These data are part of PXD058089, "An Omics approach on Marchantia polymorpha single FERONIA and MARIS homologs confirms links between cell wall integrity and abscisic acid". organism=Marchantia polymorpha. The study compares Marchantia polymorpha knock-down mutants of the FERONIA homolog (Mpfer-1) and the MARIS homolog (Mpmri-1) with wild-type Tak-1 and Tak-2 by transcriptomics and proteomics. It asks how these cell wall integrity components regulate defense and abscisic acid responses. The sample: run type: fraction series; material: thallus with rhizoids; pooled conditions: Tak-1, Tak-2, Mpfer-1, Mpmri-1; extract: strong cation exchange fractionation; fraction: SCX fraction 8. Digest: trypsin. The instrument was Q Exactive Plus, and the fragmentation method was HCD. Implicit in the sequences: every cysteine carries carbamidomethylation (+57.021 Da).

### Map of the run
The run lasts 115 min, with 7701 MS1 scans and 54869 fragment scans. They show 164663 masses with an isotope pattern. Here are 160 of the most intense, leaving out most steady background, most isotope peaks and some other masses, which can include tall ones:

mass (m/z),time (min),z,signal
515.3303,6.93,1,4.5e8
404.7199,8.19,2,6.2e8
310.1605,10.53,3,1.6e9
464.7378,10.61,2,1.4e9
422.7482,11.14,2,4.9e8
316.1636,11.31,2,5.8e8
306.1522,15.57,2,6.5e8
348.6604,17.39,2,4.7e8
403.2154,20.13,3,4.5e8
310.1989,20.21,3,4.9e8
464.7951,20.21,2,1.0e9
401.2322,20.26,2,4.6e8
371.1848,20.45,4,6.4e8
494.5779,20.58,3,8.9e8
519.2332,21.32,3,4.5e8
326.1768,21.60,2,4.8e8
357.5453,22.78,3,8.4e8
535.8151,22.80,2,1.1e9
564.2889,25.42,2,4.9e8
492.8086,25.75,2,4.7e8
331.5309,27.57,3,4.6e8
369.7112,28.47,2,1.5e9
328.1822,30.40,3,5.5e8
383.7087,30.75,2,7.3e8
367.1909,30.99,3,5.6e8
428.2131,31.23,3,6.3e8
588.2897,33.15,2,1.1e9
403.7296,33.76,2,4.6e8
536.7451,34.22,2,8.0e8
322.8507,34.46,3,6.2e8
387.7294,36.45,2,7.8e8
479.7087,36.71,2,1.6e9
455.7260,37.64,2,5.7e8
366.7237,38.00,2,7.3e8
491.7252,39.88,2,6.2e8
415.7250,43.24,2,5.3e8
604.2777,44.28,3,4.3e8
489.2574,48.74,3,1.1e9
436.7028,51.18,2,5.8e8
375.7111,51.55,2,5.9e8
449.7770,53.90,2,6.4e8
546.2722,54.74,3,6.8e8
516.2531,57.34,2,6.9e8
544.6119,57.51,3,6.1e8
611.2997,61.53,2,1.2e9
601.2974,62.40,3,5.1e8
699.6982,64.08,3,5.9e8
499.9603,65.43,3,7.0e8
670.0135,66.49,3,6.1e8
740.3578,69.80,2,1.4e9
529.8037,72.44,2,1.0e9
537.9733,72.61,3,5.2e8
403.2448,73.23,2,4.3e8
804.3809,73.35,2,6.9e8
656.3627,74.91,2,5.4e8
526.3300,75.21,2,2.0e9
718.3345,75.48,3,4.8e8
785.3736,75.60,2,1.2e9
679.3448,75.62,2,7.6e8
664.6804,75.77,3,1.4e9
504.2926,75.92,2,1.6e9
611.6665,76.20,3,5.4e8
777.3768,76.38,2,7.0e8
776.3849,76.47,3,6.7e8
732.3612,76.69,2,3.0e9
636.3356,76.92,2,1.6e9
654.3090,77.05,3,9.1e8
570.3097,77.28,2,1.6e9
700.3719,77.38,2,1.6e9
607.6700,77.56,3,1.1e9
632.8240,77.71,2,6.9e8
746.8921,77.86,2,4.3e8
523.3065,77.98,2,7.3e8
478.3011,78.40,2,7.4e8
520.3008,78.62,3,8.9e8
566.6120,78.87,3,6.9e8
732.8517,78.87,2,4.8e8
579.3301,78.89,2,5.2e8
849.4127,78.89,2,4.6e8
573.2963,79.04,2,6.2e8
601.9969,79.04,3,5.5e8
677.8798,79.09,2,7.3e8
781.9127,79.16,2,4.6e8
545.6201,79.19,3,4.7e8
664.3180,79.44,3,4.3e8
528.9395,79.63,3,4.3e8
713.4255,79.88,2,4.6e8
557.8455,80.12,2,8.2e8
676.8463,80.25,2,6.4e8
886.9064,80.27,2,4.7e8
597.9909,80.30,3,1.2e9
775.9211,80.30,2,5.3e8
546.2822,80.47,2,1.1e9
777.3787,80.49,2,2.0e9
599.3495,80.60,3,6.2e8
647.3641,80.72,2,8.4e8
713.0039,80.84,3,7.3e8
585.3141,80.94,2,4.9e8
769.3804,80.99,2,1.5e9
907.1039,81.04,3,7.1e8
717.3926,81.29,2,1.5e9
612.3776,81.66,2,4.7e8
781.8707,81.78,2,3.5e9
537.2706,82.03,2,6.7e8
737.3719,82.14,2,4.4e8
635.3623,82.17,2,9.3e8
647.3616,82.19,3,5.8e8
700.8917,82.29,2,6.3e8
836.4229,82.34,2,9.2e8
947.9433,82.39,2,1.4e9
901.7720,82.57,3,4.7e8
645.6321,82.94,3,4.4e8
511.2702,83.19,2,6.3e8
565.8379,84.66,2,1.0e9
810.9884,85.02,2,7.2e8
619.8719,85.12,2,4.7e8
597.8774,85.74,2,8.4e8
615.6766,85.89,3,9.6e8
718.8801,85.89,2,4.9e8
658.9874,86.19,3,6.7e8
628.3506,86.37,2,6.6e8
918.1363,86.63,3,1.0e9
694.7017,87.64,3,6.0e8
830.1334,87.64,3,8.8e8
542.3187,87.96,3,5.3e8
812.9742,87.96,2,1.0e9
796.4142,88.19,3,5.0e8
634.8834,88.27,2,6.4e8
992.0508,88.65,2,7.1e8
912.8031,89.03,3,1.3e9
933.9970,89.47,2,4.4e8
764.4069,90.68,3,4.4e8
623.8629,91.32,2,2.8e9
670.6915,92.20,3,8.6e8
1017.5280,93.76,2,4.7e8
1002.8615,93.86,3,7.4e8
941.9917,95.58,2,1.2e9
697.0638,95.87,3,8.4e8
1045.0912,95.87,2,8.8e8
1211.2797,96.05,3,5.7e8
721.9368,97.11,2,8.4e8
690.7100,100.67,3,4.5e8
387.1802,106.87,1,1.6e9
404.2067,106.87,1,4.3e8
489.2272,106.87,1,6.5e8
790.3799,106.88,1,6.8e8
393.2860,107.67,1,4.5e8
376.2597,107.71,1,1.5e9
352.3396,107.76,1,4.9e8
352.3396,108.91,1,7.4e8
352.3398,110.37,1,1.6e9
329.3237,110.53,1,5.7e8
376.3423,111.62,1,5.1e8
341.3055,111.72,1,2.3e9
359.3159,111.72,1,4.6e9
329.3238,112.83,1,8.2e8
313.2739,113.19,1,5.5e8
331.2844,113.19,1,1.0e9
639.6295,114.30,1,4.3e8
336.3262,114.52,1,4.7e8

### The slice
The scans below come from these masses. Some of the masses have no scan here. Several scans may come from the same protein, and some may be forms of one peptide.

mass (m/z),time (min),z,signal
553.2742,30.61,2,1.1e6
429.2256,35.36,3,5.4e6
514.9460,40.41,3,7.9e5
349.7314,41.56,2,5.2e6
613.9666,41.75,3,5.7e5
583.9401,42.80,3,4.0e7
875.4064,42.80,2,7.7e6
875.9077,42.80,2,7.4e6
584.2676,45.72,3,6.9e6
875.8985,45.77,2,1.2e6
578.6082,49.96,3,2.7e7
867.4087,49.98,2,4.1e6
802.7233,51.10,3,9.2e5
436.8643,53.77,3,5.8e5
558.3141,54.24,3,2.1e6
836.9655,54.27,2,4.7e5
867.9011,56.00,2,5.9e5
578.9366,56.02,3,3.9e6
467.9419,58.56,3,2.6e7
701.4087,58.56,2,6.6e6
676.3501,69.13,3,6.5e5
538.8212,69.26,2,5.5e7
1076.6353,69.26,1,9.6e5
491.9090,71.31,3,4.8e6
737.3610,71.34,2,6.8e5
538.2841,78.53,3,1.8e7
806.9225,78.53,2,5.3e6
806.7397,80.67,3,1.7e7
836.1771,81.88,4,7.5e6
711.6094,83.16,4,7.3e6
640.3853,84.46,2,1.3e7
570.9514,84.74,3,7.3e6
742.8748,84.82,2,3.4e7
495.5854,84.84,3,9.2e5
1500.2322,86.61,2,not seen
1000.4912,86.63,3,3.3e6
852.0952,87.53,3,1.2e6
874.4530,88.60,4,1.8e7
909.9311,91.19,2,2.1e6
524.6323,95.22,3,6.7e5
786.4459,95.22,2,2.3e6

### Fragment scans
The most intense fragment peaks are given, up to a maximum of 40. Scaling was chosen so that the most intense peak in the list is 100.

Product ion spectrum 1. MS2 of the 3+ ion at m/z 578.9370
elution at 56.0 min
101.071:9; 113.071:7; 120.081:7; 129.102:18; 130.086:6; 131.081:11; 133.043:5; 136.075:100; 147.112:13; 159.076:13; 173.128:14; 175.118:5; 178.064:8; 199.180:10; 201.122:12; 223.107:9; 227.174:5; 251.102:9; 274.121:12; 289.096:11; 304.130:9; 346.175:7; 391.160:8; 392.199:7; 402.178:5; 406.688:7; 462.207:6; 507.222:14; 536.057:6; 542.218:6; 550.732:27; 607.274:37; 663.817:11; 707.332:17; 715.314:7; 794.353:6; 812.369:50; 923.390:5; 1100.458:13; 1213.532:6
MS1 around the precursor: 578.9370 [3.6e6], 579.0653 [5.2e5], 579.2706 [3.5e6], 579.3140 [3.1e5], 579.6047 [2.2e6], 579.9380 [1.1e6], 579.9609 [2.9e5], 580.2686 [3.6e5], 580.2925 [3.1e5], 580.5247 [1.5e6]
Best candidate: GTYSIICQPHAN[Deamidated]GGMK [confident, 98%]
Assigned peaks: 147.112 y1, 392.199 y4, 507.222 y5, 715.314 y7, 812.369 y8, 406.688 y8++, 1100.458 y10, 550.732 y10++, 1213.532 y11, 607.274 y11++, 663.817 y12++, 707.332 y13++, 159.076 b2, 129.102 y1-H2O, 130.086 y1-NH3, 462.207 y9-NH3++, 542.218 y10-NH3++, 304.130 b3-H2O, 391.160 b4-H2O, 131.081 a2, 173.128 int. SI-CO, 199.180 int. II-CO, 201.122 int. SI, 223.107 int. YS-CO, 227.174 int. II, 251.102 int. YS, 274.121 int. IC, 289.096 int. CQ, 402.178 int. ICQ, 101.071 immonium Q, 133.043 immonium C(cam), 136.075 immonium Y

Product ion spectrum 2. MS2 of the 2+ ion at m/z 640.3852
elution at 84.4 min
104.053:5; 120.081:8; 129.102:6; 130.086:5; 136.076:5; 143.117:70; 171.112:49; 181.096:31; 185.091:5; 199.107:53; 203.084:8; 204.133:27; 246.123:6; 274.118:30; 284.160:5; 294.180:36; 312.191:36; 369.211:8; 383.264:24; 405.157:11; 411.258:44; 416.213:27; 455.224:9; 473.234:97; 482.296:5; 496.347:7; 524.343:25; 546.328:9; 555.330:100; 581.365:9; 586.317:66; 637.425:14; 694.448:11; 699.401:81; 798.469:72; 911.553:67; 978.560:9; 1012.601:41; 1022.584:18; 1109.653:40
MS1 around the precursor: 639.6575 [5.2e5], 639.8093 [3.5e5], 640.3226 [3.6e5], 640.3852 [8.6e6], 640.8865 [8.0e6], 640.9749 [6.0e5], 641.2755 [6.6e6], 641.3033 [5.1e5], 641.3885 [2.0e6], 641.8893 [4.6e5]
Best candidate: GIPTLVILGPDGK [confident, 99%]
Assigned peaks: 204.133 y2, 416.213 y4, 473.234 y5, 586.317 y6, 699.401 y7, 798.469 y8, 911.553 y9, 1012.601 y10, 1109.653 y11, 555.330 y11++, 171.112 b2, 369.211 b4, 482.296 b5, 581.365 b6, 694.448 b7, 129.102 y1-H2O, 130.086 y1-NH3, 455.224 y5-H2O, 546.328 y11-H2O++, 143.117 a2, 181.096 int. PT-H2O, 199.107 int. PT, 294.180 int. IPT-H2O, 312.191 int. IPT, 383.264 int. VILG, 411.258 int. PTLV, 524.343 int. PTLVI, 637.425 int. PTLVIL

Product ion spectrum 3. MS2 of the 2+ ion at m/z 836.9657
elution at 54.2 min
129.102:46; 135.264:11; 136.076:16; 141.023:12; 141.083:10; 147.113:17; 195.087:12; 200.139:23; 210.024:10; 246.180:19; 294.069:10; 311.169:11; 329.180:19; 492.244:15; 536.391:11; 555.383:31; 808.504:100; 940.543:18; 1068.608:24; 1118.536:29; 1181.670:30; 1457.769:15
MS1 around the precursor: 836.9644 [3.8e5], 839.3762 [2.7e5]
Best candidate: AKEYIQEQGAPIVVK [confident, 99%]
Assigned peaks: 147.113 y1, 246.180 y2, 555.383 y5, 940.543 y9, 1068.608 y10, 1181.670 y11, 200.139 b2, 329.180 b3, 492.244 b4, 1118.536 b10, 129.102 y1-H2O, 311.169 b3-H2O, 136.076 immonium Y

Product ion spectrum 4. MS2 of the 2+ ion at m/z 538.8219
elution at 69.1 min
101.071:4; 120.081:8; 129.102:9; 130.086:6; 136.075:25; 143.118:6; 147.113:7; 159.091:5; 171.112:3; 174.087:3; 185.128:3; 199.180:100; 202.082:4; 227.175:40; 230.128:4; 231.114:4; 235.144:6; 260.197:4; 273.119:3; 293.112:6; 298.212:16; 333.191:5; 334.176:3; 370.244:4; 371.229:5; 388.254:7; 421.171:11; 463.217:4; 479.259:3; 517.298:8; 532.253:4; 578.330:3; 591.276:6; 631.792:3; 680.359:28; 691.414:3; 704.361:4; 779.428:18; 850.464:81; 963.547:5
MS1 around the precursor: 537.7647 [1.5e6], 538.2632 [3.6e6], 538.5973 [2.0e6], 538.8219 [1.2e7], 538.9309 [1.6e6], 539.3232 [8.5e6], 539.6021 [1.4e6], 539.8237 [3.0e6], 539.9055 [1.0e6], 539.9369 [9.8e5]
Best candidate: LIAVYEQLK [confident, 99%]
Assigned peaks: 147.113 y1, 260.197 y2, 388.254 y3, 517.298 y4, 680.359 y5, 779.428 y6, 850.464 y7, 963.547 y8, 227.175 b2, 298.212 b3, 129.102 y1-H2O, 130.086 y1-NH3, 370.244 y3-H2O, 371.229 y3-NH3, 199.180 a2, 143.118 int. AV-CO, 171.112 int. AV, 185.128 int. IA, 293.112 int. YE, 334.176 int. AVY, 421.171 int. YEQ, 463.217 int. AVYE, 101.071 immonium Q, 136.075 immonium Y

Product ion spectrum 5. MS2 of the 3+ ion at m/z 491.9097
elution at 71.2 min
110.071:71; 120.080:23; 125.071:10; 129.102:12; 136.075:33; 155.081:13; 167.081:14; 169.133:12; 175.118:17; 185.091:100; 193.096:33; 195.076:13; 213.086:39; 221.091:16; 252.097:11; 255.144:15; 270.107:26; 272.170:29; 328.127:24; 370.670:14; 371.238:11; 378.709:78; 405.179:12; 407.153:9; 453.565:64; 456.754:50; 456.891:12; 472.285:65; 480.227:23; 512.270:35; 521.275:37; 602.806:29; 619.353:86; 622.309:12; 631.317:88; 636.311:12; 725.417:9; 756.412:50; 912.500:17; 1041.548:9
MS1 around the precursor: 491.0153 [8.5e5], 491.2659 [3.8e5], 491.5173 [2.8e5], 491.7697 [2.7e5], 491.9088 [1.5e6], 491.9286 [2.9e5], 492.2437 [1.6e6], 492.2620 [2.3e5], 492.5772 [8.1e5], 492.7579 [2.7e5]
Best candidate: DPGYEGVHFTVPR [confident, 99%]
Assigned peaks: 175.118 y1, 272.170 y2, 371.238 y3, 472.285 y4, 619.353 y5, 756.412 y6, 378.709 y6++, 912.500 y8, 456.754 y8++, 1041.548 y9, 521.275 y9++, 602.806 y10++, 631.317 y11++, 453.565 y12+++, 213.086 b2, 270.107 b3, 255.144 y2-NH3, 512.270 y9-H2O++, 622.309 y11-H2O++, 195.076 b2-H2O, 252.097 b3-H2O, 185.091 a2, 155.081 int. PG, 193.096 int. GY-CO, 221.091 int. GY, 407.153 int. GYEG, 110.071 immonium H, 120.080 immonium F, 136.075 immonium Y

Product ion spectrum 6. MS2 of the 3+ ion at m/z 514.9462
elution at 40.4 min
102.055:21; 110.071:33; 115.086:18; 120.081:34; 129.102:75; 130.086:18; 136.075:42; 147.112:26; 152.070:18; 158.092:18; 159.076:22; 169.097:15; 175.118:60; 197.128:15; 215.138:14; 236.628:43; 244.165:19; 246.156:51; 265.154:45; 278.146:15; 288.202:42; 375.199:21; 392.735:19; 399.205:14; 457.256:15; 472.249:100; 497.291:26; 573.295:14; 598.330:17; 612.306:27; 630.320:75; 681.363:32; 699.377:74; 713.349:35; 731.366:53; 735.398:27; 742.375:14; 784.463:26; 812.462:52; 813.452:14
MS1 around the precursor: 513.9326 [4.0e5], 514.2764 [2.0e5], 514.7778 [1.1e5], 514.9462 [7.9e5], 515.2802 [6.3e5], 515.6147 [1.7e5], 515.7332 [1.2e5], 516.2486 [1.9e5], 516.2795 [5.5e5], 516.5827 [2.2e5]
Best candidate: AALRGETLTGTPEAR [confident, 99%]
Assigned peaks: 175.118 y1, 246.156 y2, 375.199 y3, 472.249 y4, 236.628 y4++, 573.295 y5, 630.320 y6, 731.366 y7, 598.330 b6, 699.377 b7, 812.462 b8, 457.256 b9++, 158.092 y1-NH3, 278.146 y5-H2O++, 612.306 y6-H2O, 713.349 y7-H2O, 681.363 b7-H2O, 115.086 a2, 784.463 a8, 159.076 int. TG, 197.128 int. TL-H2O, 215.138 int. TL, 102.055 immonium E

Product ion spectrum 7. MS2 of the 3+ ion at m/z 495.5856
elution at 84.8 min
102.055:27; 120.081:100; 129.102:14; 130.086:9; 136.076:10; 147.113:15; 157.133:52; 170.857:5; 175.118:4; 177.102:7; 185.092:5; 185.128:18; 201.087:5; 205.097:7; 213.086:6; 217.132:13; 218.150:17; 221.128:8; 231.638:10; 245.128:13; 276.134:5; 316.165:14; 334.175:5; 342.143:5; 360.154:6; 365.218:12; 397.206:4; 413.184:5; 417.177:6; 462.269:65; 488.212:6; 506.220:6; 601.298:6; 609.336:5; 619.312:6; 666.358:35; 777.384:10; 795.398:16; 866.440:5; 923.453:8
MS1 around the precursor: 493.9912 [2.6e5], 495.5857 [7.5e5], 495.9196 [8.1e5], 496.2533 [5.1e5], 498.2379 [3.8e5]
Best candidate: AIETFGAEGFPFAK [confident, 99%]
Assigned peaks: 147.113 y1, 218.150 y2, 365.218 y3, 462.269 y4, 231.638 y4++, 609.336 y5, 666.358 y6, 795.398 y7, 866.440 y8, 923.453 y9, 185.128 b2, 619.312 b6, 129.102 y1-H2O, 130.086 y1-NH3, 777.384 y7-H2O, 397.206 b4-H2O, 601.298 b6-H2O, 157.133 a2, 177.102 int. FG-CO, 201.087 int. AE, 205.097 int. FG, 217.132 int. FP-CO, 245.128 int. FP, 276.134 int. FGA, 316.165 int. PFA, 102.055 immonium E, 120.081 immonium F

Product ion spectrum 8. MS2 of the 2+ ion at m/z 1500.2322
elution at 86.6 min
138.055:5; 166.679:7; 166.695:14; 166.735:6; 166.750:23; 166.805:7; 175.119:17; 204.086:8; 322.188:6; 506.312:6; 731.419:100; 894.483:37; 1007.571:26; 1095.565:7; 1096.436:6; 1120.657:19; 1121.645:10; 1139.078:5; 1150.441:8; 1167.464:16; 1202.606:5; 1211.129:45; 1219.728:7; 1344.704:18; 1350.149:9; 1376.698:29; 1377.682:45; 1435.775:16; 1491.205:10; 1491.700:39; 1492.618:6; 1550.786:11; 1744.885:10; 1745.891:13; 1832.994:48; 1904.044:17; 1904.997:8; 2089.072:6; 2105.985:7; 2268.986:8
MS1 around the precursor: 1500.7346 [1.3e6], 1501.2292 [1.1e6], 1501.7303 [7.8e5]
Best candidate: WNYDGSSTGQAPGKDSEVILYPQAIFR [confident, 99%]
Assigned peaks: 175.119 y1, 322.188 y2, 506.312 y4, 731.419 y6, 894.483 y7, 1007.571 y8, 1120.657 y9, 1219.728 y10, 1435.775 y12, 1832.994 y16, 1904.044 y17, 2089.072 y19, 1095.565 y20++, 1139.078 y21++, 1211.129 y23++, 1350.149 y25++, 1096.436 b10, 1167.464 b11, 2105.985 b20, 1202.606 y23-NH3++, 1150.441 b11-NH3, 1491.205 p-H2O++, 1491.700 p-NH3++

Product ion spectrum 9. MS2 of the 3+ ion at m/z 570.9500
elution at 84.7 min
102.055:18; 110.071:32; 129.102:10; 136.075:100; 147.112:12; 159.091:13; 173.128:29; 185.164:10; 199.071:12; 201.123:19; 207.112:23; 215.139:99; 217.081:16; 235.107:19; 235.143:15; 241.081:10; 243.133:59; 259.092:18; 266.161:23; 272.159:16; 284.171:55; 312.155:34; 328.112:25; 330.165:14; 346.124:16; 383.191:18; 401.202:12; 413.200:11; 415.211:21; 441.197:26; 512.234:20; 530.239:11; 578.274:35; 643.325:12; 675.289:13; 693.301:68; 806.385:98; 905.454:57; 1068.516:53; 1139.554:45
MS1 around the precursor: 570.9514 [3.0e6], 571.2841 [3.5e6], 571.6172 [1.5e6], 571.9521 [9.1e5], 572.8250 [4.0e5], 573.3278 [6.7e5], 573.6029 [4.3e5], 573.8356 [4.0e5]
Best candidate: IEESIAYVIDYMHK [confident, 99%]
Assigned peaks: 147.112 y1, 284.171 y2, 415.211 y3, 578.274 y4, 693.301 y5, 1068.516 y8, 1139.554 y9, 243.133 b2, 643.325 b6, 806.385 b7, 905.454 b8, 129.102 y1-H2O, 266.161 y2-H2O, 675.289 y5-H2O, 441.197 b4-H2O, 215.139 a2, 173.128 int. SI-CO, 199.071 int. ES-H2O, 201.123 int. SI, 207.112 int. AY-CO, 217.081 int. ES, 235.107 int. AY, 241.081 int. EE-H2O, 259.092 int. EE, 272.159 int. SIA, 312.155 int. ESI-H2O, 328.112 int. EES-H2O, 330.165 int. ESI, 346.124 int. EES, 401.202 int. ESIA, 102.055 immonium E, 110.071 immonium H, 136.075 immonium Y

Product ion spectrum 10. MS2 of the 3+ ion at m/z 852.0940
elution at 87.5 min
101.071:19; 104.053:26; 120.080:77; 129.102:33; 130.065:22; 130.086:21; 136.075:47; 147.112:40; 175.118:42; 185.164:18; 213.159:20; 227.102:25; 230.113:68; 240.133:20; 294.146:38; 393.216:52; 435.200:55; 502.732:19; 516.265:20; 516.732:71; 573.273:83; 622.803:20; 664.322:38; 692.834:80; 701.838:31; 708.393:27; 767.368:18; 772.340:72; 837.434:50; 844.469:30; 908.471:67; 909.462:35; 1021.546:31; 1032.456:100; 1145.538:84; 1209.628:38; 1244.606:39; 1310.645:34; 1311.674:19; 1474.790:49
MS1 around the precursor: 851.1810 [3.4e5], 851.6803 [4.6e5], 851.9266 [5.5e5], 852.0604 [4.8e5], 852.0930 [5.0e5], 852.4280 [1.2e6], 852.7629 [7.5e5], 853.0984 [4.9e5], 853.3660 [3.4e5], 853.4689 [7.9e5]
Best candidate: RPASNMDPYIVTGMIAETTIVM[Oxidation]K [confident, 99%]
Assigned peaks: 147.112 y1, 294.146 y2, 393.216 y3, 708.393 y6, 837.434 y7, 908.471 y8, 1021.546 y9, 1209.628 y11, 772.340 b7, 435.200 b8++, 1032.456 b9, 516.732 b9++, 1145.538 b10, 573.273 b10++, 1244.606 b11, 622.803 b11++, 701.838 b13++, 767.368 b14++, 129.102 y1-H2O, 130.086 y1-NH3, 844.469 y8-CH4SO, 664.322 b12-H2O++, 692.834 b13-H2O++, 185.164 int. IV-CO, 213.159 int. IV, 104.053 immonium M, 136.075 immonium Y

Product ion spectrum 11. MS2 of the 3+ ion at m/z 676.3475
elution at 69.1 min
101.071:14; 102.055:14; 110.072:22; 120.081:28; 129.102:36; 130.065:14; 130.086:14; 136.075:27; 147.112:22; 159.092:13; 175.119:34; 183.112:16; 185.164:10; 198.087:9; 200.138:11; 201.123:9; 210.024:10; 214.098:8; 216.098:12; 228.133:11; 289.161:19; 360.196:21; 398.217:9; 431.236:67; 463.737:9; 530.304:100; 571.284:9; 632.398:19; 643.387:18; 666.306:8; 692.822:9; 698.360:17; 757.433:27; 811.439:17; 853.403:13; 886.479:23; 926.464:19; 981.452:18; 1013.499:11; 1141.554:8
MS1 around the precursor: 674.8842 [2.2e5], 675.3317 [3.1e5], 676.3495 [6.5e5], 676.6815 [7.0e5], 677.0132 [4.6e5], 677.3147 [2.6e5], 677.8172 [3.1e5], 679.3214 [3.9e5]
Best candidate: LFHAGTALDSQENIVAAGGR [confident, 99%]
Assigned peaks: 175.119 y1, 289.161 y3, 360.196 y4, 431.236 y5, 530.304 y6, 643.387 y7, 757.433 y8, 886.479 y9, 398.217 b3, 698.360 b7, 811.439 b8, 926.464 b9, 463.737 b9++, 1013.499 b10, 1141.554 b11, 571.284 b11++, 692.822 b13++, 198.087 int. SQ-H2O, 200.138 int. NI-CO, 216.098 int. SQ, 228.133 int. NI, 101.071 immonium Q, 102.055 immonium E, 110.072 immonium H, 120.081 immonium F

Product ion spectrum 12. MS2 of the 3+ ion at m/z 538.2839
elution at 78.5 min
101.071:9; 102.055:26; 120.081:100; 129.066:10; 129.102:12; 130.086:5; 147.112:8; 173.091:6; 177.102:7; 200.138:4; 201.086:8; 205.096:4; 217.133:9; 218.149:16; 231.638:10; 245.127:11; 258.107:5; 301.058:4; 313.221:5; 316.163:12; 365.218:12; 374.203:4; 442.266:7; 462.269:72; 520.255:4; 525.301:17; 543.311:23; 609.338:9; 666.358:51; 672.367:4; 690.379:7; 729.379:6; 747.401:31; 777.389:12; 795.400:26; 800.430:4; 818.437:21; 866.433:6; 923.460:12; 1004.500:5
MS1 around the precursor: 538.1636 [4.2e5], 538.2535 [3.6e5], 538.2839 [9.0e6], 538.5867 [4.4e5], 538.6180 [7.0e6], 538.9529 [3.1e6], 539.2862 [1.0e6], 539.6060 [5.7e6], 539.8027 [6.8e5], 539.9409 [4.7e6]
Compared with scan 7, this peptide measures about 128.09 Da heavier. Recurring here: that scan's y3, y4, y4++, y5, y6, y7, y8 and y9. Moved by the same mass: scan 7's b2 to 313.221 (b3 here), b6 to 747.401 (b7 here).
Best candidate: KAIETFGAEGFPFAK [confident, 99%]
Assigned peaks: 147.112 y1, 218.149 y2, 365.218 y3, 462.269 y4, 231.638 y4++, 609.338 y5, 666.358 y6, 795.400 y7, 866.433 y8, 923.460 y9, 200.138 b2, 313.221 b3, 442.266 b4, 543.311 b5, 690.379 b6, 747.401 b7, 374.203 b7++, 818.437 b8, 1004.500 b10, 129.102 y1-H2O, 130.086 y1-NH3, 777.389 y7-H2O, 525.301 b5-H2O, 672.367 b6-H2O, 800.430 b8-H2O, 101.071 int. GA-CO, 129.066 int. GA, 173.091 int. AE-CO, 177.102 int. FG-CO, 201.086 int. AE, 205.096 int. FG, 217.133 int. FP-CO, 245.127 int. FP, 258.107 int. GAE, 316.163 int. PFA, 102.055 immonium E, 120.081 immonium F

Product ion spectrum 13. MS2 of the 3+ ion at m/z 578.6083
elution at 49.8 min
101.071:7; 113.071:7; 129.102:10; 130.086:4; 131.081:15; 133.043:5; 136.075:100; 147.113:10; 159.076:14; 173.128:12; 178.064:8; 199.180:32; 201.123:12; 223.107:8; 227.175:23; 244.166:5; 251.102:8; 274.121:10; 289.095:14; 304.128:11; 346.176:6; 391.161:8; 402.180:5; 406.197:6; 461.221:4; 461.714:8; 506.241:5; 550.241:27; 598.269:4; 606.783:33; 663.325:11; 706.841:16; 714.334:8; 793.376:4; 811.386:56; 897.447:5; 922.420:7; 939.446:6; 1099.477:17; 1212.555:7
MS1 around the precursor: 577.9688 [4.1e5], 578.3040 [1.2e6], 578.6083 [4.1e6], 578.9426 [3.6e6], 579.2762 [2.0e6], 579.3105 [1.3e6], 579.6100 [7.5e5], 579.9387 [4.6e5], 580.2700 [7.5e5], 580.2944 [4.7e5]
Against scan 1, the neutral mass is about 0.99 Da lighter. The peaks in common include scan 1's b2 and y1. Shifted by that mass, divided by the ion's charge: scan 1's y5 to 506.241, y7 to 714.334, y8 to 811.386, y8++ to 406.197, y10 to 1099.477.
Best candidate: GTYSIICQPHANGGMK [confident, 99%]
Assigned peaks: 147.113 y1, 506.241 y5, 714.334 y7, 811.386 y8, 406.197 y8++, 939.446 y9, 1099.477 y10, 550.241 y10++, 1212.555 y11, 606.783 y11++, 663.325 y12++, 706.841 y13++, 159.076 b2, 129.102 y1-H2O, 130.086 y1-NH3, 922.420 y9-NH3, 461.714 y9-NH3++, 598.269 y11-NH3++, 304.128 b3-H2O, 391.161 b4-H2O, 131.081 a2, 173.128 int. SI-CO, 199.180 int. II-CO, 201.123 int. SI, 223.107 int. YS-CO, 227.175 int. II, 251.102 int. YS, 274.121 int. IC, 289.095 int. CQ, 402.180 int. ICQ, 101.071 immonium Q, 133.043 immonium C(cam), 136.075 immonium Y

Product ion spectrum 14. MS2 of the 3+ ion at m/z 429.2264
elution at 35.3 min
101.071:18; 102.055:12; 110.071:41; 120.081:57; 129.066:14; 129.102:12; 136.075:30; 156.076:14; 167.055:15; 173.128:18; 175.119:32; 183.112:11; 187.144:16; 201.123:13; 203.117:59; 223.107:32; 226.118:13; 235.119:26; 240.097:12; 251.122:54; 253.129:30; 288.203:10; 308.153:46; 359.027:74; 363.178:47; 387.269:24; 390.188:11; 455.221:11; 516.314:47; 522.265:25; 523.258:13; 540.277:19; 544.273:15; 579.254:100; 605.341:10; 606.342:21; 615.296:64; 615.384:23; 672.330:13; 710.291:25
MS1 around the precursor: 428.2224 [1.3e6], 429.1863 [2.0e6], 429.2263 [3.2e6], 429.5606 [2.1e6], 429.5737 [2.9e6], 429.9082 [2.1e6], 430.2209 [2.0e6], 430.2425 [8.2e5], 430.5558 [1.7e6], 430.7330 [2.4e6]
Best candidate: QQTVTIPQHPH [probable, 85%]
Assigned peaks: 156.076 y1, 253.129 y2, 390.188 y3, 615.296 y5, 308.153 y5++, 235.119 y2-H2O, 240.097 b2-NH3, 540.277 b5-H2O, 101.071 a1, 363.178 int. PQH, 110.071 immonium H

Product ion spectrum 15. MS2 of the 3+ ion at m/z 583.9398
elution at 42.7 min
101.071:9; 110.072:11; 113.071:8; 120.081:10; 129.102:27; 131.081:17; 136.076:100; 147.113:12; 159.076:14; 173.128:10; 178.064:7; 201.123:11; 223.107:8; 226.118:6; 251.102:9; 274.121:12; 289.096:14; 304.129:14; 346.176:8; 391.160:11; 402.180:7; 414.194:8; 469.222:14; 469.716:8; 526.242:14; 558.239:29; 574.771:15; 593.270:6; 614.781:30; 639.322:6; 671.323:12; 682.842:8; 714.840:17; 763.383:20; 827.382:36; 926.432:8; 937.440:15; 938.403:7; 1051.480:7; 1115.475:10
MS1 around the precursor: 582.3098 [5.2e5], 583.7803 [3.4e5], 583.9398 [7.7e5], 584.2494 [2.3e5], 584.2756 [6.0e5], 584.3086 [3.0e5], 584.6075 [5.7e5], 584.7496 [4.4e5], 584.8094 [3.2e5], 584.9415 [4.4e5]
Compared with scan 13, the neutral mass is about 15.99 Da heavier. Shared peaks include scan 13's b2 and y1. Shifted by that mass, divided by the ion's charge: scan 13's y8 to 827.382, y8++ to 414.194, y10 to 1115.475, y10++ to 558.239, y12++ to 671.323.
Best candidate: GTYSIICQPHANGGM[Oxidation]K [confident, 99%]
Assigned peaks: 147.113 y1, 593.270 y6, 827.382 y8, 414.194 y8++, 1115.475 y10, 558.239 y10++, 671.323 y12++, 714.840 y13++, 159.076 b2, 129.102 y1-H2O, 763.383 y8-CH4SO, 526.242 y10-CH4SO++, 639.322 y12-CH4SO++, 682.842 y13-CH4SO++, 304.129 b3-H2O, 391.160 b4-H2O, 131.081 a2, 173.128 int. SI-CO, 201.123 int. SI, 223.107 int. YS-CO, 226.118 int. QP, 251.102 int. YS, 274.121 int. IC, 289.096 int. CQ, 402.180 int. ICQ, 101.071 immonium Q, 110.072 immonium H, 136.076 immonium Y

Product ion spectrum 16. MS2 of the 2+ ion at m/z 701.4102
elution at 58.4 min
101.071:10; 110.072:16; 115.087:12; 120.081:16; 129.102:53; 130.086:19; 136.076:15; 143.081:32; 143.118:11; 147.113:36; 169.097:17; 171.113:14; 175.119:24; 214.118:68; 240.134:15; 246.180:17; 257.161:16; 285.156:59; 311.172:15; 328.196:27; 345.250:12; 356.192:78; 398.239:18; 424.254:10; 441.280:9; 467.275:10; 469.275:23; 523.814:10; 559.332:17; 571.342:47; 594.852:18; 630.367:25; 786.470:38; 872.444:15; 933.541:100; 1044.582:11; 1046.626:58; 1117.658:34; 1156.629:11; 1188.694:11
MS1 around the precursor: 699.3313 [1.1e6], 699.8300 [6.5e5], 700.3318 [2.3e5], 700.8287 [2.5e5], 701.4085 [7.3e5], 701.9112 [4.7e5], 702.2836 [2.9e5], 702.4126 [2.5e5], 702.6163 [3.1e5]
Best candidate: AAAAAIFSKPEVVK [confident, 99%]
Assigned peaks: 147.113 y1, 246.180 y2, 345.250 y3, 571.342 y5, 786.470 y7, 933.541 y8, 467.275 y8++, 1046.626 y9, 523.814 y9++, 1117.658 y10, 559.332 y10++, 1188.694 y11, 594.852 y11++, 630.367 y12++, 143.081 b2, 214.118 b3, 285.156 b4, 356.192 b5, 469.275 b6, 1156.629 b12, 129.102 y1-H2O, 130.086 y1-NH3, 115.087 a2, 257.161 a4, 328.196 a5, 441.280 a6, 120.081 immonium F

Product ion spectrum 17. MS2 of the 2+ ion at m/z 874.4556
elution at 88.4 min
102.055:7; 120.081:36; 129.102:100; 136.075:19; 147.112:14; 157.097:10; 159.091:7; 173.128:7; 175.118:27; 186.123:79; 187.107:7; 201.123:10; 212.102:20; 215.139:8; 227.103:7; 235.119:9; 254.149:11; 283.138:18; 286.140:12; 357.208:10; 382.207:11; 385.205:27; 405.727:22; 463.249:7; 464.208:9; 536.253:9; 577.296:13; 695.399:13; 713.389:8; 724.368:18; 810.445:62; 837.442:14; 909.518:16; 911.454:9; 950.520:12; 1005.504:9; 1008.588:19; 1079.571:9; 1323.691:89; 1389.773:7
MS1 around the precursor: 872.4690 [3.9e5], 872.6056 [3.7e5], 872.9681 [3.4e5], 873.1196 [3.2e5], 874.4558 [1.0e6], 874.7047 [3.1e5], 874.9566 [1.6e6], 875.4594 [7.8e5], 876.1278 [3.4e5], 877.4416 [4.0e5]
Best candidate: [Gln->pyro-Glu]-QQGKPFEIIFISSDR [confident, 99%]
Assigned peaks: 175.118 y1, 464.208 y4, 577.296 y5, 724.368 y6, 837.442 y7, 950.520 y8, 1079.571 y9, 1323.691 y11, 911.454 b8, 212.102 a2, 102.055 immonium E, 120.081 immonium F
Probable second peptide in the scan: VGLDVFEDEPYM[Oxidation]KPGLGELPNAVVVPHIASASK, charge 4, m/z 874.45; its peaks: 147.112 y1, 157.097 b2, 385.205 b4, 463.249 y5, 713.389 y7, 810.445 y8, 909.518 y9, 1389.773 y14

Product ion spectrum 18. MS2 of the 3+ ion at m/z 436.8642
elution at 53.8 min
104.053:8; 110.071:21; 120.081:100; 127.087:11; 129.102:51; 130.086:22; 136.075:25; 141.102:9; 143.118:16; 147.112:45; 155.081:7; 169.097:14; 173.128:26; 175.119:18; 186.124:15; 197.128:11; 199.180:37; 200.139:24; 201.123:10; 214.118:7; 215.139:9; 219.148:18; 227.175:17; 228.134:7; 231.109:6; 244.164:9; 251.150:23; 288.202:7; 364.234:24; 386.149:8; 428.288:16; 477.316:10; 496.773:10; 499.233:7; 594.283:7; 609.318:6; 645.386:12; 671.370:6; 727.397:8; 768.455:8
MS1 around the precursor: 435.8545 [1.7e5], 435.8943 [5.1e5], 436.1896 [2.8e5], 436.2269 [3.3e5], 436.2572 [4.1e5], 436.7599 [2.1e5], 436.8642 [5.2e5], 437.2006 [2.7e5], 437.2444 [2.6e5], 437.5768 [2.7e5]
Best candidate: unknown

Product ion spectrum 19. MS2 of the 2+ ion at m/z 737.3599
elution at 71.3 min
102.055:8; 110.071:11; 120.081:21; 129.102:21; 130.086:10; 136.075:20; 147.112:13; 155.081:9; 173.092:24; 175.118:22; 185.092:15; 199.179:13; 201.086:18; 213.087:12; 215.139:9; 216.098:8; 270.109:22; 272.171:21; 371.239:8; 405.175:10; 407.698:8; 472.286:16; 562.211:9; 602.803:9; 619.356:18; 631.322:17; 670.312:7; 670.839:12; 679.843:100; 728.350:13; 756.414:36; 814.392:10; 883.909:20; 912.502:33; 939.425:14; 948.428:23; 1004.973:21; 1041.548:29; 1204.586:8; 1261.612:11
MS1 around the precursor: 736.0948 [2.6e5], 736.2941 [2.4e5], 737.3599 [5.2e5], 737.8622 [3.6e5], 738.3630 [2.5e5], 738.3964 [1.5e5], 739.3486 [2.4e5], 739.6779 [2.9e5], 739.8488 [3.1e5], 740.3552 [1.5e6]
The same neutral mass as scan 5, at another charge and at about the same time. Shared peaks include scan 5's y3, y4, y5, y6, y8, y9, y10++ and y11++.
Best candidate: DPGYEGVHFTVPR [confident, 99%]
Assigned peaks: 175.118 y1, 272.171 y2, 371.239 y3, 472.286 y4, 619.356 y5, 756.414 y6, 912.502 y8, 1041.548 y9, 602.803 y10++, 1261.612 y11, 631.322 y11++, 679.843 y12++, 213.087 b2, 270.109 b3, 562.211 b5, 670.839 y12-H2O++, 185.092 a2, 728.350 p-H2O++, 155.081 int. PG, 102.055 immonium E, 110.071 immonium H, 120.081 immonium F, 136.075 immonium Y

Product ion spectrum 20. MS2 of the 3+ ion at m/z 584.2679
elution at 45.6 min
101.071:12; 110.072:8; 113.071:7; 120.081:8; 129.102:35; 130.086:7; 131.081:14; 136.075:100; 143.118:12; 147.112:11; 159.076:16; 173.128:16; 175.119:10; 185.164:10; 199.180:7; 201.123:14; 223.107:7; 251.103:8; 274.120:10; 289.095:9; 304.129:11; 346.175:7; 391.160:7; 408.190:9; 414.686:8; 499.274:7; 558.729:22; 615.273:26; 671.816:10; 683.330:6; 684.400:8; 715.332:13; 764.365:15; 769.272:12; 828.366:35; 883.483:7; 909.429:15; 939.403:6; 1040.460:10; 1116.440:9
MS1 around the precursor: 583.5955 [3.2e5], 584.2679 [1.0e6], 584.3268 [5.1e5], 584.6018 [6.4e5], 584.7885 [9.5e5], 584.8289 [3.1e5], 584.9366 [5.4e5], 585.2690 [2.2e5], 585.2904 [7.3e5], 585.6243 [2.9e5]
Relative to scan 15, the neutral mass is about 0.98 Da heavier. Shared peaks include that scan's b2 and y1. Shifted by that mass, divided by the ion's charge: that scan's y8 to 828.366, y8++ to 414.686, y10++ to 558.729, y12++ to 671.816, y13++ to 715.332.
Best candidate: GTYSIICQPHAN[Deamidated]GGM[Oxidation]K [probable, 90%]
Assigned peaks: 147.112 y1, 408.190 y4, 828.366 y8, 414.686 y8++, 558.729 y10++, 615.273 y11++, 671.816 y12++, 715.332 y13++, 159.076 b2, 129.102 y1-H2O, 130.086 y1-NH3, 764.365 y8-CH4SO, 939.403 y9-NH3, 683.330 y13-CH4SO++, 304.129 b3-H2O, 391.160 b4-H2O, 131.081 a2, 173.128 int. SI-CO, 201.123 int. SI, 223.107 int. YS-CO, 251.103 int. YS, 274.120 int. IC, 289.095 int. CQ, 101.071 immonium Q, 110.072 immonium H, 136.075 immonium Y

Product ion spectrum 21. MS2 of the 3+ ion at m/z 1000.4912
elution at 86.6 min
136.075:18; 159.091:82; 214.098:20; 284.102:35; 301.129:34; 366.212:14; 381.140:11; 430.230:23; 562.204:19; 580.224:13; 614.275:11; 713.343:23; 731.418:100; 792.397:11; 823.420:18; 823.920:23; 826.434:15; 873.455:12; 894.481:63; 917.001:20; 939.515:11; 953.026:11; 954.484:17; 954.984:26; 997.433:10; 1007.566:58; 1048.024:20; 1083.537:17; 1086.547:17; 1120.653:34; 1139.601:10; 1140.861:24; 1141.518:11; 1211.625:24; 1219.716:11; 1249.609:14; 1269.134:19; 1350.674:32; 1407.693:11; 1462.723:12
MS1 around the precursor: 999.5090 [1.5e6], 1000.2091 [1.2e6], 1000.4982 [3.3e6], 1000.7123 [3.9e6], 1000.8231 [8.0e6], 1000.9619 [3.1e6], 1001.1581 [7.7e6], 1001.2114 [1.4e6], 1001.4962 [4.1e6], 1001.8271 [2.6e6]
The same neutral mass as scan 8, in a different charge state and at about the same time. The peaks in common include scan 8's y6, y7, y8, y9 and y10.
Best candidate: WNYDGSSTGQAPGKDSEVILYPQAIFR [probable, 90%]
Assigned peaks: 731.418 y6, 366.212 y6++, 894.481 y7, 1007.566 y8, 1120.653 y9, 1219.716 y10, 917.001 y16++, 301.129 b2, 284.102 b2-NH3, 614.275 int. PGKDSE, 136.075 immonium Y, 159.091 immonium W

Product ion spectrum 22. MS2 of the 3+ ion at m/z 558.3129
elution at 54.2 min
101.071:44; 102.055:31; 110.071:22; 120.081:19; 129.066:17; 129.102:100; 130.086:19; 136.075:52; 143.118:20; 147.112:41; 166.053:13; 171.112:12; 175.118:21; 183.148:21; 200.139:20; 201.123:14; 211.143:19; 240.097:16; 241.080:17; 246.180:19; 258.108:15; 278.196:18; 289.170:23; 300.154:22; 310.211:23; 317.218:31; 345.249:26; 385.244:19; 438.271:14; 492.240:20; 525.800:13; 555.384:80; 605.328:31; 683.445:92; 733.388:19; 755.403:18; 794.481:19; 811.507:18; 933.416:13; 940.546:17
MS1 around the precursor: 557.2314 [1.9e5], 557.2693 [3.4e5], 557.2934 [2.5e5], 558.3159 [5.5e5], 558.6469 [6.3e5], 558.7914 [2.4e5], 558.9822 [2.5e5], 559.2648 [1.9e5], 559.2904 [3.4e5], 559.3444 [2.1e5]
The same neutral mass as scan 3, at another charge and at about the same time. The peaks in common include that scan's b2, b4, y1, y2, y5 and y9.
Best candidate: AKEYIQEQGAPIVVK [confident, 99%]
Assigned peaks: 147.112 y1, 246.180 y2, 345.249 y3, 555.384 y5, 278.196 y5++, 683.445 y7, 811.507 y8, 940.546 y9, 200.139 b2, 492.240 b4, 605.328 b5, 733.388 b6, 129.102 y1-H2O, 130.086 y1-NH3, 794.481 y8-NH3, 525.800 y10-H2O++, 755.403 b14-NH3++, 129.066 int. GA, 183.148 int. PI-CO, 211.143 int. PI, 240.097 int. QE-H2O, 258.108 int. QE, 310.211 int. PIV, 101.071 immonium Q, 102.055 immonium E, 136.075 immonium Y

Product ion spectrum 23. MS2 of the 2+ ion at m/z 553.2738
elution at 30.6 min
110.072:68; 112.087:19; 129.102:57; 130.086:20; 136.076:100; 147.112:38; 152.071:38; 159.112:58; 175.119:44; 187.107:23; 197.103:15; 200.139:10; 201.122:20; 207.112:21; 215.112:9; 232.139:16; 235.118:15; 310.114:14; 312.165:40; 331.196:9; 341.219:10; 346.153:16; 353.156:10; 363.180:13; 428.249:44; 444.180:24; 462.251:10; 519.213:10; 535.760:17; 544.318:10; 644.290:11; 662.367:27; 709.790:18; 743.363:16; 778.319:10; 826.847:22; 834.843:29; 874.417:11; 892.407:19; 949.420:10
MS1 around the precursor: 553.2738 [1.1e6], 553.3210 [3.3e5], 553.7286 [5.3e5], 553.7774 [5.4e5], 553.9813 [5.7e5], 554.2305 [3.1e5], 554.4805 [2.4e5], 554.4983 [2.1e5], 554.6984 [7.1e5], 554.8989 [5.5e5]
Best candidate: GRDDSLVMGR [confident, 99%]
Assigned peaks: 175.119 y1, 232.139 y2, 363.180 y3, 462.251 y4, 662.367 y6, 892.407 y8, 444.180 b4, 644.290 b6, 743.363 b7, 874.417 b8, 215.112 y2-NH3, 346.153 y3-NH3, 197.103 b2-NH3, 112.087 immonium R-NH3

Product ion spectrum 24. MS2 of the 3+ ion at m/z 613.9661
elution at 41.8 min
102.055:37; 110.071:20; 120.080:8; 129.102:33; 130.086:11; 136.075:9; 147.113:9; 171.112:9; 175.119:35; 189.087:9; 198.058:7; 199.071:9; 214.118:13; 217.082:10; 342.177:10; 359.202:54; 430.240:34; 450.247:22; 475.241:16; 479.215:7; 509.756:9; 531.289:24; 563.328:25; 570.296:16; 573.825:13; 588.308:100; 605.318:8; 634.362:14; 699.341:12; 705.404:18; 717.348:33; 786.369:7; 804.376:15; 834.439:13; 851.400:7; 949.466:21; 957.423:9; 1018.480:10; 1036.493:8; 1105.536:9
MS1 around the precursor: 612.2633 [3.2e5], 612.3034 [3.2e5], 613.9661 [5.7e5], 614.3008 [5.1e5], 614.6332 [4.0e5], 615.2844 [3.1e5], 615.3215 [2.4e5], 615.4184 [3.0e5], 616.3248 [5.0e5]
Best candidate: VNVHIAAEDSSEGTAPSR [confident, 99%]
Assigned peaks: 175.119 y1, 359.202 y3, 430.240 y4, 531.289 y5, 588.308 y6, 717.348 y7, 804.376 y8, 214.118 b2, 450.247 b4, 563.328 b5, 634.362 b6, 705.404 b7, 834.439 b8, 949.466 b9, 475.241 b9++, 1036.493 b10, 342.177 y3-NH3, 570.296 y6-H2O, 699.341 y7-H2O, 786.369 y8-H2O, 1018.480 b10-H2O, 509.756 b10-H2O++, 1105.536 b11-H2O, 189.087 int. SE-CO, 199.071 int. SE-H2O, 217.082 int. SE, 102.055 immonium E, 110.071 immonium H

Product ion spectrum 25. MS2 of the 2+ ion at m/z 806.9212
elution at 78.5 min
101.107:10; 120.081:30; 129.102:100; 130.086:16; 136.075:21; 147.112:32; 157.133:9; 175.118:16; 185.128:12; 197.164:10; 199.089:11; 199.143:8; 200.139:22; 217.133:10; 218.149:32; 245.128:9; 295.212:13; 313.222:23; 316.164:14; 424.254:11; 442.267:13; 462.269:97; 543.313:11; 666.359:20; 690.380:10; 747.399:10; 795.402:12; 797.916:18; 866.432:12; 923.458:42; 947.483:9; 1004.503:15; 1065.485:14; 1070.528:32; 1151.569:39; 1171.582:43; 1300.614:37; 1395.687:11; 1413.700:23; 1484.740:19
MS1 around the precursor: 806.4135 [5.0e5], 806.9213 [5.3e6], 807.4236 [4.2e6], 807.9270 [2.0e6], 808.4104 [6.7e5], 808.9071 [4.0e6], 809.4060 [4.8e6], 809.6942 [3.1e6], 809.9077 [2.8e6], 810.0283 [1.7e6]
The same neutral mass as scan 12, in a different charge state and at about the same time. Recurring here: that scan's b10, y1, y2, y4, y6, y7, y8 and y9.
Best candidate: KAIETFGAEGFPFAK [confident, 99%]
Assigned peaks: 147.112 y1, 218.149 y2, 462.269 y4, 666.359 y6, 795.402 y7, 866.432 y8, 923.458 y9, 1070.528 y10, 1171.582 y11, 1300.614 y12, 1413.700 y13, 1484.740 y14, 200.139 b2, 313.222 b3, 442.267 b4, 543.313 b5, 690.380 b6, 747.399 b7, 947.483 b9, 1004.503 b10, 1151.569 b11, 1395.687 b13, 129.102 y1-H2O, 130.086 y1-NH3, 295.212 b3-H2O, 424.254 b4-H2O, 101.107 a1, 797.916 p-H2O++, 157.133 int. AI-CO, 185.128 int. AI, 217.133 int. FP-CO, 245.128 int. FP, 316.164 int. PFA, 120.081 immonium F

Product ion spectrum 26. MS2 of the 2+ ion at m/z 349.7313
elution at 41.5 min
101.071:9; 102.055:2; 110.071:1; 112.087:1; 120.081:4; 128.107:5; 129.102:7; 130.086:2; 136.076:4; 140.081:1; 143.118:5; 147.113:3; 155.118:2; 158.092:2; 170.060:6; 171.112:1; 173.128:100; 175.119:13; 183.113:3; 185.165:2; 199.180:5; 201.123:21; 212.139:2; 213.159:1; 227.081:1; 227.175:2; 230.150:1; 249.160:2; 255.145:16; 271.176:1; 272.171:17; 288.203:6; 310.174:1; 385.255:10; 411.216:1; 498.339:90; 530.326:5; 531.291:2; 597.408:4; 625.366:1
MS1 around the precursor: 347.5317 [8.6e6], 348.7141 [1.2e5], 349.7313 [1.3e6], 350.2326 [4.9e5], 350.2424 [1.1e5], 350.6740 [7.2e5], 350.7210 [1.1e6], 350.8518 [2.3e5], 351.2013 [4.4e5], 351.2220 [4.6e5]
Best candidate: unidentified

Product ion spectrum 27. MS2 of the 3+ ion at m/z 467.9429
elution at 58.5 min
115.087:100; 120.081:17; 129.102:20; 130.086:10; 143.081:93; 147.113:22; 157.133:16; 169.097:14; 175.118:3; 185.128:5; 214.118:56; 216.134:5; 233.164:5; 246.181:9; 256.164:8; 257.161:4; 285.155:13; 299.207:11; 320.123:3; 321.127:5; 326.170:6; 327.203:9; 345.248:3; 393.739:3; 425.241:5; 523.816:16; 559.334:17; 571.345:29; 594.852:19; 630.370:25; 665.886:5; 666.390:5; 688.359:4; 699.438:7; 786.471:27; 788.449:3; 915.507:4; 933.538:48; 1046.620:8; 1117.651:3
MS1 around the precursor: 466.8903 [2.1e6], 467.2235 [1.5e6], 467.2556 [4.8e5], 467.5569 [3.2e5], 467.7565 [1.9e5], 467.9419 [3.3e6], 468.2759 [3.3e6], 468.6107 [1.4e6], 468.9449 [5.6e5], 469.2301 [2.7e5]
The same neutral mass as scan 16, at another charge and at about the same time. The peaks in common include that scan's y7, y8, y9, y9++, y10, y10++, y11++ and y12++.
Best candidate: AAAAAIFSKPEVVK [confident, 99%]
Assigned peaks: 147.113 y1, 246.181 y2, 345.248 y3, 571.345 y5, 699.438 y6, 786.471 y7, 393.739 y7++, 933.538 y8, 1046.620 y9, 523.816 y9++, 1117.651 y10, 559.334 y10++, 594.852 y11++, 630.370 y12++, 665.886 y13++, 143.081 b2, 214.118 b3, 285.155 b4, 129.102 y1-H2O, 130.086 y1-NH3, 115.087 a2, 257.161 a4, 157.133 int. AI-CO, 185.128 int. AI, 216.134 int. SK, 256.164 int. AAI, 326.170 int. PEV, 327.203 int. AAAI, 425.241 int. PEVV, 120.081 immonium F, 666.390 y13++ iso1

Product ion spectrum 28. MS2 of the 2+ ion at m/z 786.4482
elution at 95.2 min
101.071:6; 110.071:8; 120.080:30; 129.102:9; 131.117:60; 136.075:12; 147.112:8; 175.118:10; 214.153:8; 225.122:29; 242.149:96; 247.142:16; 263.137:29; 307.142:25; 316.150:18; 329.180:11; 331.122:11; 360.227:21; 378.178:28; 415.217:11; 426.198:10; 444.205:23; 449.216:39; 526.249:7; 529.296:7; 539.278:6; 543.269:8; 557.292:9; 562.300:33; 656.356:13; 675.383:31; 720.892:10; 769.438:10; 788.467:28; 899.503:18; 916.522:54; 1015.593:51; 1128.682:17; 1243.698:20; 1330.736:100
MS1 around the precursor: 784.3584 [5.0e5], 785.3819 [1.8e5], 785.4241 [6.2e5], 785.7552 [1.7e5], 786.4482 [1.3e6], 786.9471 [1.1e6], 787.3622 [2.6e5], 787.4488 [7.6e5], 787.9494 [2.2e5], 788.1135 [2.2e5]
Best candidate: LQSDLVQLLLAACK [confident, 99%]
Assigned peaks: 147.112 y1, 307.142 y2, 378.178 y3, 449.216 y4, 562.300 y5, 675.383 y6, 788.467 y7, 916.522 y8, 1015.593 y9, 1128.682 y10, 1243.698 y11, 1330.736 y12, 242.149 b2, 329.180 b3, 444.205 b4, 557.292 b5, 656.356 b6, 129.102 y1-H2O, 899.503 y8-NH3, 720.892 y13-H2O++, 225.122 b2-NH3, 426.198 b4-H2O, 539.278 b5-H2O, 214.153 a2, 529.296 a5, 316.150 int. SDL, 331.122 int. QSD, 415.217 int. SDLV, 101.071 immonium Q

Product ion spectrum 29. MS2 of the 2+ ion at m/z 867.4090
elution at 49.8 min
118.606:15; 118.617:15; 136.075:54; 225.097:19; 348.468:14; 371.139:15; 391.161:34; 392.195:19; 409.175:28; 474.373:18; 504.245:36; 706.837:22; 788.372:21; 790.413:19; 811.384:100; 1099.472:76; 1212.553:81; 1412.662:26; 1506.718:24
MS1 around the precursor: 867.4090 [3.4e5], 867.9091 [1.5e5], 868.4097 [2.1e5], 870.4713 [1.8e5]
Same neutral mass as scan 13, at another charge and at about the same time. Recurring here: that scan's y8, y10, y11 and y13++.
Best candidate: GTYSIICQPHANGGMK [probable, 90%]
Assigned peaks: 392.195 y4, 811.384 y8, 1099.472 y10, 1212.553 y11, 1412.662 y13, 706.837 y13++, 788.372 y14++, 409.175 b4, 391.161 b4-H2O, 504.245 b5-H2O, 136.075 immonium Y

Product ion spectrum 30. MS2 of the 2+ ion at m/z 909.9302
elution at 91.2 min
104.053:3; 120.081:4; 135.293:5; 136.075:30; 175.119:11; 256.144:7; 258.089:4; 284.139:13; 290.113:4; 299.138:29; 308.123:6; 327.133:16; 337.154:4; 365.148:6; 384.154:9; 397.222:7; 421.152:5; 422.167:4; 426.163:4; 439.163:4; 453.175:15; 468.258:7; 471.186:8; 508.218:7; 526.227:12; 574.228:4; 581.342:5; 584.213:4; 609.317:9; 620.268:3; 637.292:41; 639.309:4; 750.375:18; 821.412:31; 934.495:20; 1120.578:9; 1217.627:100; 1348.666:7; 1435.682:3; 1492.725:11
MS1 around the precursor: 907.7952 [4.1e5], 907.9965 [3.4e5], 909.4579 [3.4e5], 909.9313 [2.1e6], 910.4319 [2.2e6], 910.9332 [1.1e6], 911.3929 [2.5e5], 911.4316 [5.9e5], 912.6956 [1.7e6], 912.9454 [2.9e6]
Best candidate: YYGSMPWLALPYSDR [confident, 99%]
Assigned peaks: 175.119 y1, 637.292 y5, 750.375 y6, 821.412 y7, 934.495 y8, 1120.578 y9, 1217.627 y10, 609.317 y10++, 1348.666 y11, 1492.725 y13, 327.133 b2, 384.154 b3, 471.186 b4, 620.268 y5-NH3, 453.175 b4-H2O, 584.213 b5-H2O, 299.138 a2, 256.144 int. PW-CO, 284.139 int. PW, 290.113 int. YGS-H2O, 308.123 int. YGS, 397.222 int. PWL, 439.163 int. YGSM, 468.258 int. PWLA, 581.342 int. PWLAL, 104.053 immonium M, 136.075 immonium Y

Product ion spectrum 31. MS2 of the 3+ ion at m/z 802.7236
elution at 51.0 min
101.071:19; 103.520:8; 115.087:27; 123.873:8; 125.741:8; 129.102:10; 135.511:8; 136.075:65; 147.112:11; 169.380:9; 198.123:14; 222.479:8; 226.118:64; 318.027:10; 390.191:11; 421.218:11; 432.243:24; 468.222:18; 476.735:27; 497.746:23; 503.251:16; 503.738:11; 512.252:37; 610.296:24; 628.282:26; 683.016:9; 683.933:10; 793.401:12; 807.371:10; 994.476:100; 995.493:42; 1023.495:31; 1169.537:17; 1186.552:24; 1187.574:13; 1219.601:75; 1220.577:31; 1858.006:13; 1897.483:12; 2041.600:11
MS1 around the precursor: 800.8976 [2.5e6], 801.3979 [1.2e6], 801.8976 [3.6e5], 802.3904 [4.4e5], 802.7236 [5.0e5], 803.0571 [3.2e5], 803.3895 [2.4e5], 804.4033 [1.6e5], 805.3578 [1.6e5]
Best candidate: QYQHAPVQAYPQPSYQSPSTK as its M+1 isotope [probable, 90%]
Assigned peaks: 147.112 y1, 432.243 y4, 994.476 y9, 497.746 y9++, 1219.601 y11, 610.296 y11++, 628.282 b5, 476.735 b8++, 1023.495 b9, 512.252 b9++, 1186.552 b10, 129.102 y1-H2O, 807.371 b7-NH3, 468.222 b8-NH3++, 503.251 b9-H2O++, 503.738 b9-NH3++, 1169.537 b10-NH3, 101.071 a1, 198.123 int. PQ-CO, 226.118 int. PQ, 136.075 immonium Y

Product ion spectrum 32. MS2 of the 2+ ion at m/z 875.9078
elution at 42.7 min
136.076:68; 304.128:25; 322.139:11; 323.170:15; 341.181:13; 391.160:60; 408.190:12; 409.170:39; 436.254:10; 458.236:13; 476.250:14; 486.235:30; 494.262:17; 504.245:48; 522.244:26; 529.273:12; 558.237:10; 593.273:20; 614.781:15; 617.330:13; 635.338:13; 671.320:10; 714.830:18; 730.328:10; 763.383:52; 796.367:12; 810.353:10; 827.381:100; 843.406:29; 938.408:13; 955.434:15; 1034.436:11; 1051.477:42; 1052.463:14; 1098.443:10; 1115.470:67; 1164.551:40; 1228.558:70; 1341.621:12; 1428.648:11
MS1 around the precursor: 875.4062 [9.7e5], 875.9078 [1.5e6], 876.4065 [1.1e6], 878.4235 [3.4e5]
Best candidate: GTYSIICQPHANGGM[Oxidation]K as its M+1 isotope [confident, 99%]
Assigned peaks: 408.190 y4, 593.273 y6, 730.328 y7, 827.381 y8, 955.434 y9, 1115.470 y10, 558.237 y10++, 1341.621 y12, 671.320 y12++, 1428.648 y13, 714.830 y13++, 796.367 y14++, 322.139 b3, 409.170 b4, 635.338 b6, 1228.558 b11, 614.781 b11++, 458.236 y5-CH4SO, 529.273 y6-CH4SO, 763.383 y8-CH4SO, 810.353 y8-NH3, 938.408 y9-NH3, 1098.443 y10-NH3, 1164.551 y11-CH4SO, 304.128 b3-H2O, 391.160 b4-H2O, 504.245 b5-H2O, 617.330 b6-H2O, 843.406 p-CH4SO++, 136.076 immonium Y

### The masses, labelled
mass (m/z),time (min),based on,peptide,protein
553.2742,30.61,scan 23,GRDDSLVMGR,Uncharacterized protein (A0AAF6B8X5)
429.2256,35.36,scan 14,QQTVTIPQHPH,protein-disulfide reductase (A0AAF6B2V3)
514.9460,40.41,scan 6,AALRGETLTGTPEAR,Uncharacterized protein (A0AAF6B8X5)
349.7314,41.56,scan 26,no label,-
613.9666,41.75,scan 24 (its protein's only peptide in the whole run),VNVHIAAEDSSEGTAPSR,Polymerase nucleotidyl transferase domain-containing protein (A0AAF6B2C2) (rests on one peptide)
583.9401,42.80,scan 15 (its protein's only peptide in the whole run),GTYSIICQPHANGGM[Oxidation]K,Plastocyanin (A0A176VHA0) (rests on one peptide)
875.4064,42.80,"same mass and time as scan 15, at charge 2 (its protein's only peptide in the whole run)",GTYSIICQPHANGGM[Oxidation]K,Plastocyanin (A0A176VHA0) (rests on one peptide)
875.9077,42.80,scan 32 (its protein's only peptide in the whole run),GTYSIICQPHANGGM[Oxidation]K as its M+1 isotope,Plastocyanin (A0A176VHA0) (rests on one peptide)
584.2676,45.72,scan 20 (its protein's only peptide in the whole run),GTYSIICQPHAN[Deamidated]GGM[Oxidation]K,Plastocyanin (A0A176VHA0) (rests on one peptide)
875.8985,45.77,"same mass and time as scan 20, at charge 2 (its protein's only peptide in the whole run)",GTYSIICQPHAN[Deamidated]GGM[Oxidation]K,Plastocyanin (A0A176VHA0) (rests on one peptide)
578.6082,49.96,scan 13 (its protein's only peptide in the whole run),GTYSIICQPHANGGMK,Plastocyanin (A0A176VHA0) (rests on one peptide)
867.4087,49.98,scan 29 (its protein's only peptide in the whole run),GTYSIICQPHANGGMK,Plastocyanin (A0A176VHA0) (rests on one peptide)
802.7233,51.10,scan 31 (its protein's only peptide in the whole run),QYQHAPVQAYPQPSYQSPSTK as its M+1 isotope,Polymerase nucleotidyl transferase domain-containing protein (A0AAF6B2C2) (rests on one peptide)
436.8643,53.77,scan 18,no label,-
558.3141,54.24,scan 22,AKEYIQEQGAPIVVK,phosphoribosylamine--glycine ligase (A0A176WI71)
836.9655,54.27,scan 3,AKEYIQEQGAPIVVK,phosphoribosylamine--glycine ligase (A0A176WI71)
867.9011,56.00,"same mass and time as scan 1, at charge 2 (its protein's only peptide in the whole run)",GTYSIICQPHAN[Deamidated]GGMK,Plastocyanin (A0A176VHA0) (rests on one peptide)
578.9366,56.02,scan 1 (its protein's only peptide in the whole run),GTYSIICQPHAN[Deamidated]GGMK,Plastocyanin (A0A176VHA0) (rests on one peptide)
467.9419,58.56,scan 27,AAAAAIFSKPEVVK,Glutamine synthetase (A0AAF6BP94)
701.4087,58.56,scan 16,AAAAAIFSKPEVVK,Glutamine synthetase (A0AAF6BP94)
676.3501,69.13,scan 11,LFHAGTALDSQENIVAAGGR,phosphoribosylamine--glycine ligase (A0A176WI71)
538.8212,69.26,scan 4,LIAVYEQLK,protein-disulfide reductase (A0AAF6B2V3)
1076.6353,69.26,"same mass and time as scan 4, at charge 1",LIAVYEQLK,protein-disulfide reductase (A0AAF6B2V3)
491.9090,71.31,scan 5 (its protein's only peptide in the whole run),DPGYEGVHFTVPR,Sodium/hydrogen exchanger (A0A176W4R3) (rests on one peptide)
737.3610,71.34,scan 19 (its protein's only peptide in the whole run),DPGYEGVHFTVPR,Sodium/hydrogen exchanger (A0A176W4R3) (rests on one peptide)
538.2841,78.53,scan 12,KAIETFGAEGFPFAK,protein-disulfide reductase (A0AAF6B2V3)
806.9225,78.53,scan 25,KAIETFGAEGFPFAK,protein-disulfide reductase (A0AAF6B2V3)
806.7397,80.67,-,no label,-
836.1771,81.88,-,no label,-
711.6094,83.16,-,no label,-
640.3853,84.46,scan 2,GIPTLVILGPDGK,protein-disulfide reductase (A0AAF6B2V3)
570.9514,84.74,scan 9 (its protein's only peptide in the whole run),IEESIAYVIDYMHK,Serine hydrolase domain-containing protein (A0A176VEX1) (rests on one peptide)
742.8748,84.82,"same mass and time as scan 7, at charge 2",AIETFGAEGFPFAK,protein-disulfide reductase (A0AAF6B2V3)
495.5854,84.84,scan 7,AIETFGAEGFPFAK,protein-disulfide reductase (A0AAF6B2V3)
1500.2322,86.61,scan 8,WNYDGSSTGQAPGKDSEVILYPQAIFR,Glutamine synthetase (A0AAF6BP94)
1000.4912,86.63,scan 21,WNYDGSSTGQAPGKDSEVILYPQAIFR,Glutamine synthetase (A0AAF6BP94)
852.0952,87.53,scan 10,RPASNMDPYIVTGMIAETTIVM[Oxidation]K,Glutamine synthetase (A0AAF6BP94)
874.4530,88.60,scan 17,[Gln->pyro-Glu]-QQGKPFEIIFISSDR,protein-disulfide reductase (A0AAF6B2V3)
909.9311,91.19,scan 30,YYGSMPWLALPYSDR,protein-disulfide reductase (A0AAF6B2V3)
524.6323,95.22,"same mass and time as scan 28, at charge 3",LQSDLVQLLLAACK,phosphoribosylamine--glycine ligase (A0A176WI71)
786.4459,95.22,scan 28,LQSDLVQLLLAACK,phosphoribosylamine--glycine ligase (A0A176WI71)

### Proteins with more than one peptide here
- Scans 2, 4, 7, 12, 14, 17, 25 and 30: 7 peptides of protein-disulfide reductase (Mp_3g20240, A0AAF6B2V3). These scans cover residues 413-436, 444-458, 476-488, 496-510 and 528-538 of its 632 residues.
- Scans 3, 11, 22 and 28: 3 peptides of phosphoribosylamine--glycine ligase (AXG93_2190s1010, A0A176WI71). These scans cover residues 230-244, 403-416 and 466-485 of its 804 residues.
- Scans 6 and 23: 2 peptides of Uncharacterized protein (Mp_4g11710, A0AAF6B8X5). These scans cover residues 62-71 and 96-110 of its 145 residues.
- Scans 8, 10, 16, 21 and 27: 3 peptides of Glutamine synthetase (Mp_6g06750, A0AAF6BP94). These scans cover residues 53-79, 108-121 and 333-355 of its 355 residues.
- Scans 24 and 31: 2 peptides of Polymerase nucleotidyl transferase domain-containing protein (Mp_3g18860, A0AAF6B2C2). These scans cover residues 619-636 and 1125-1145 of its 1494 residues.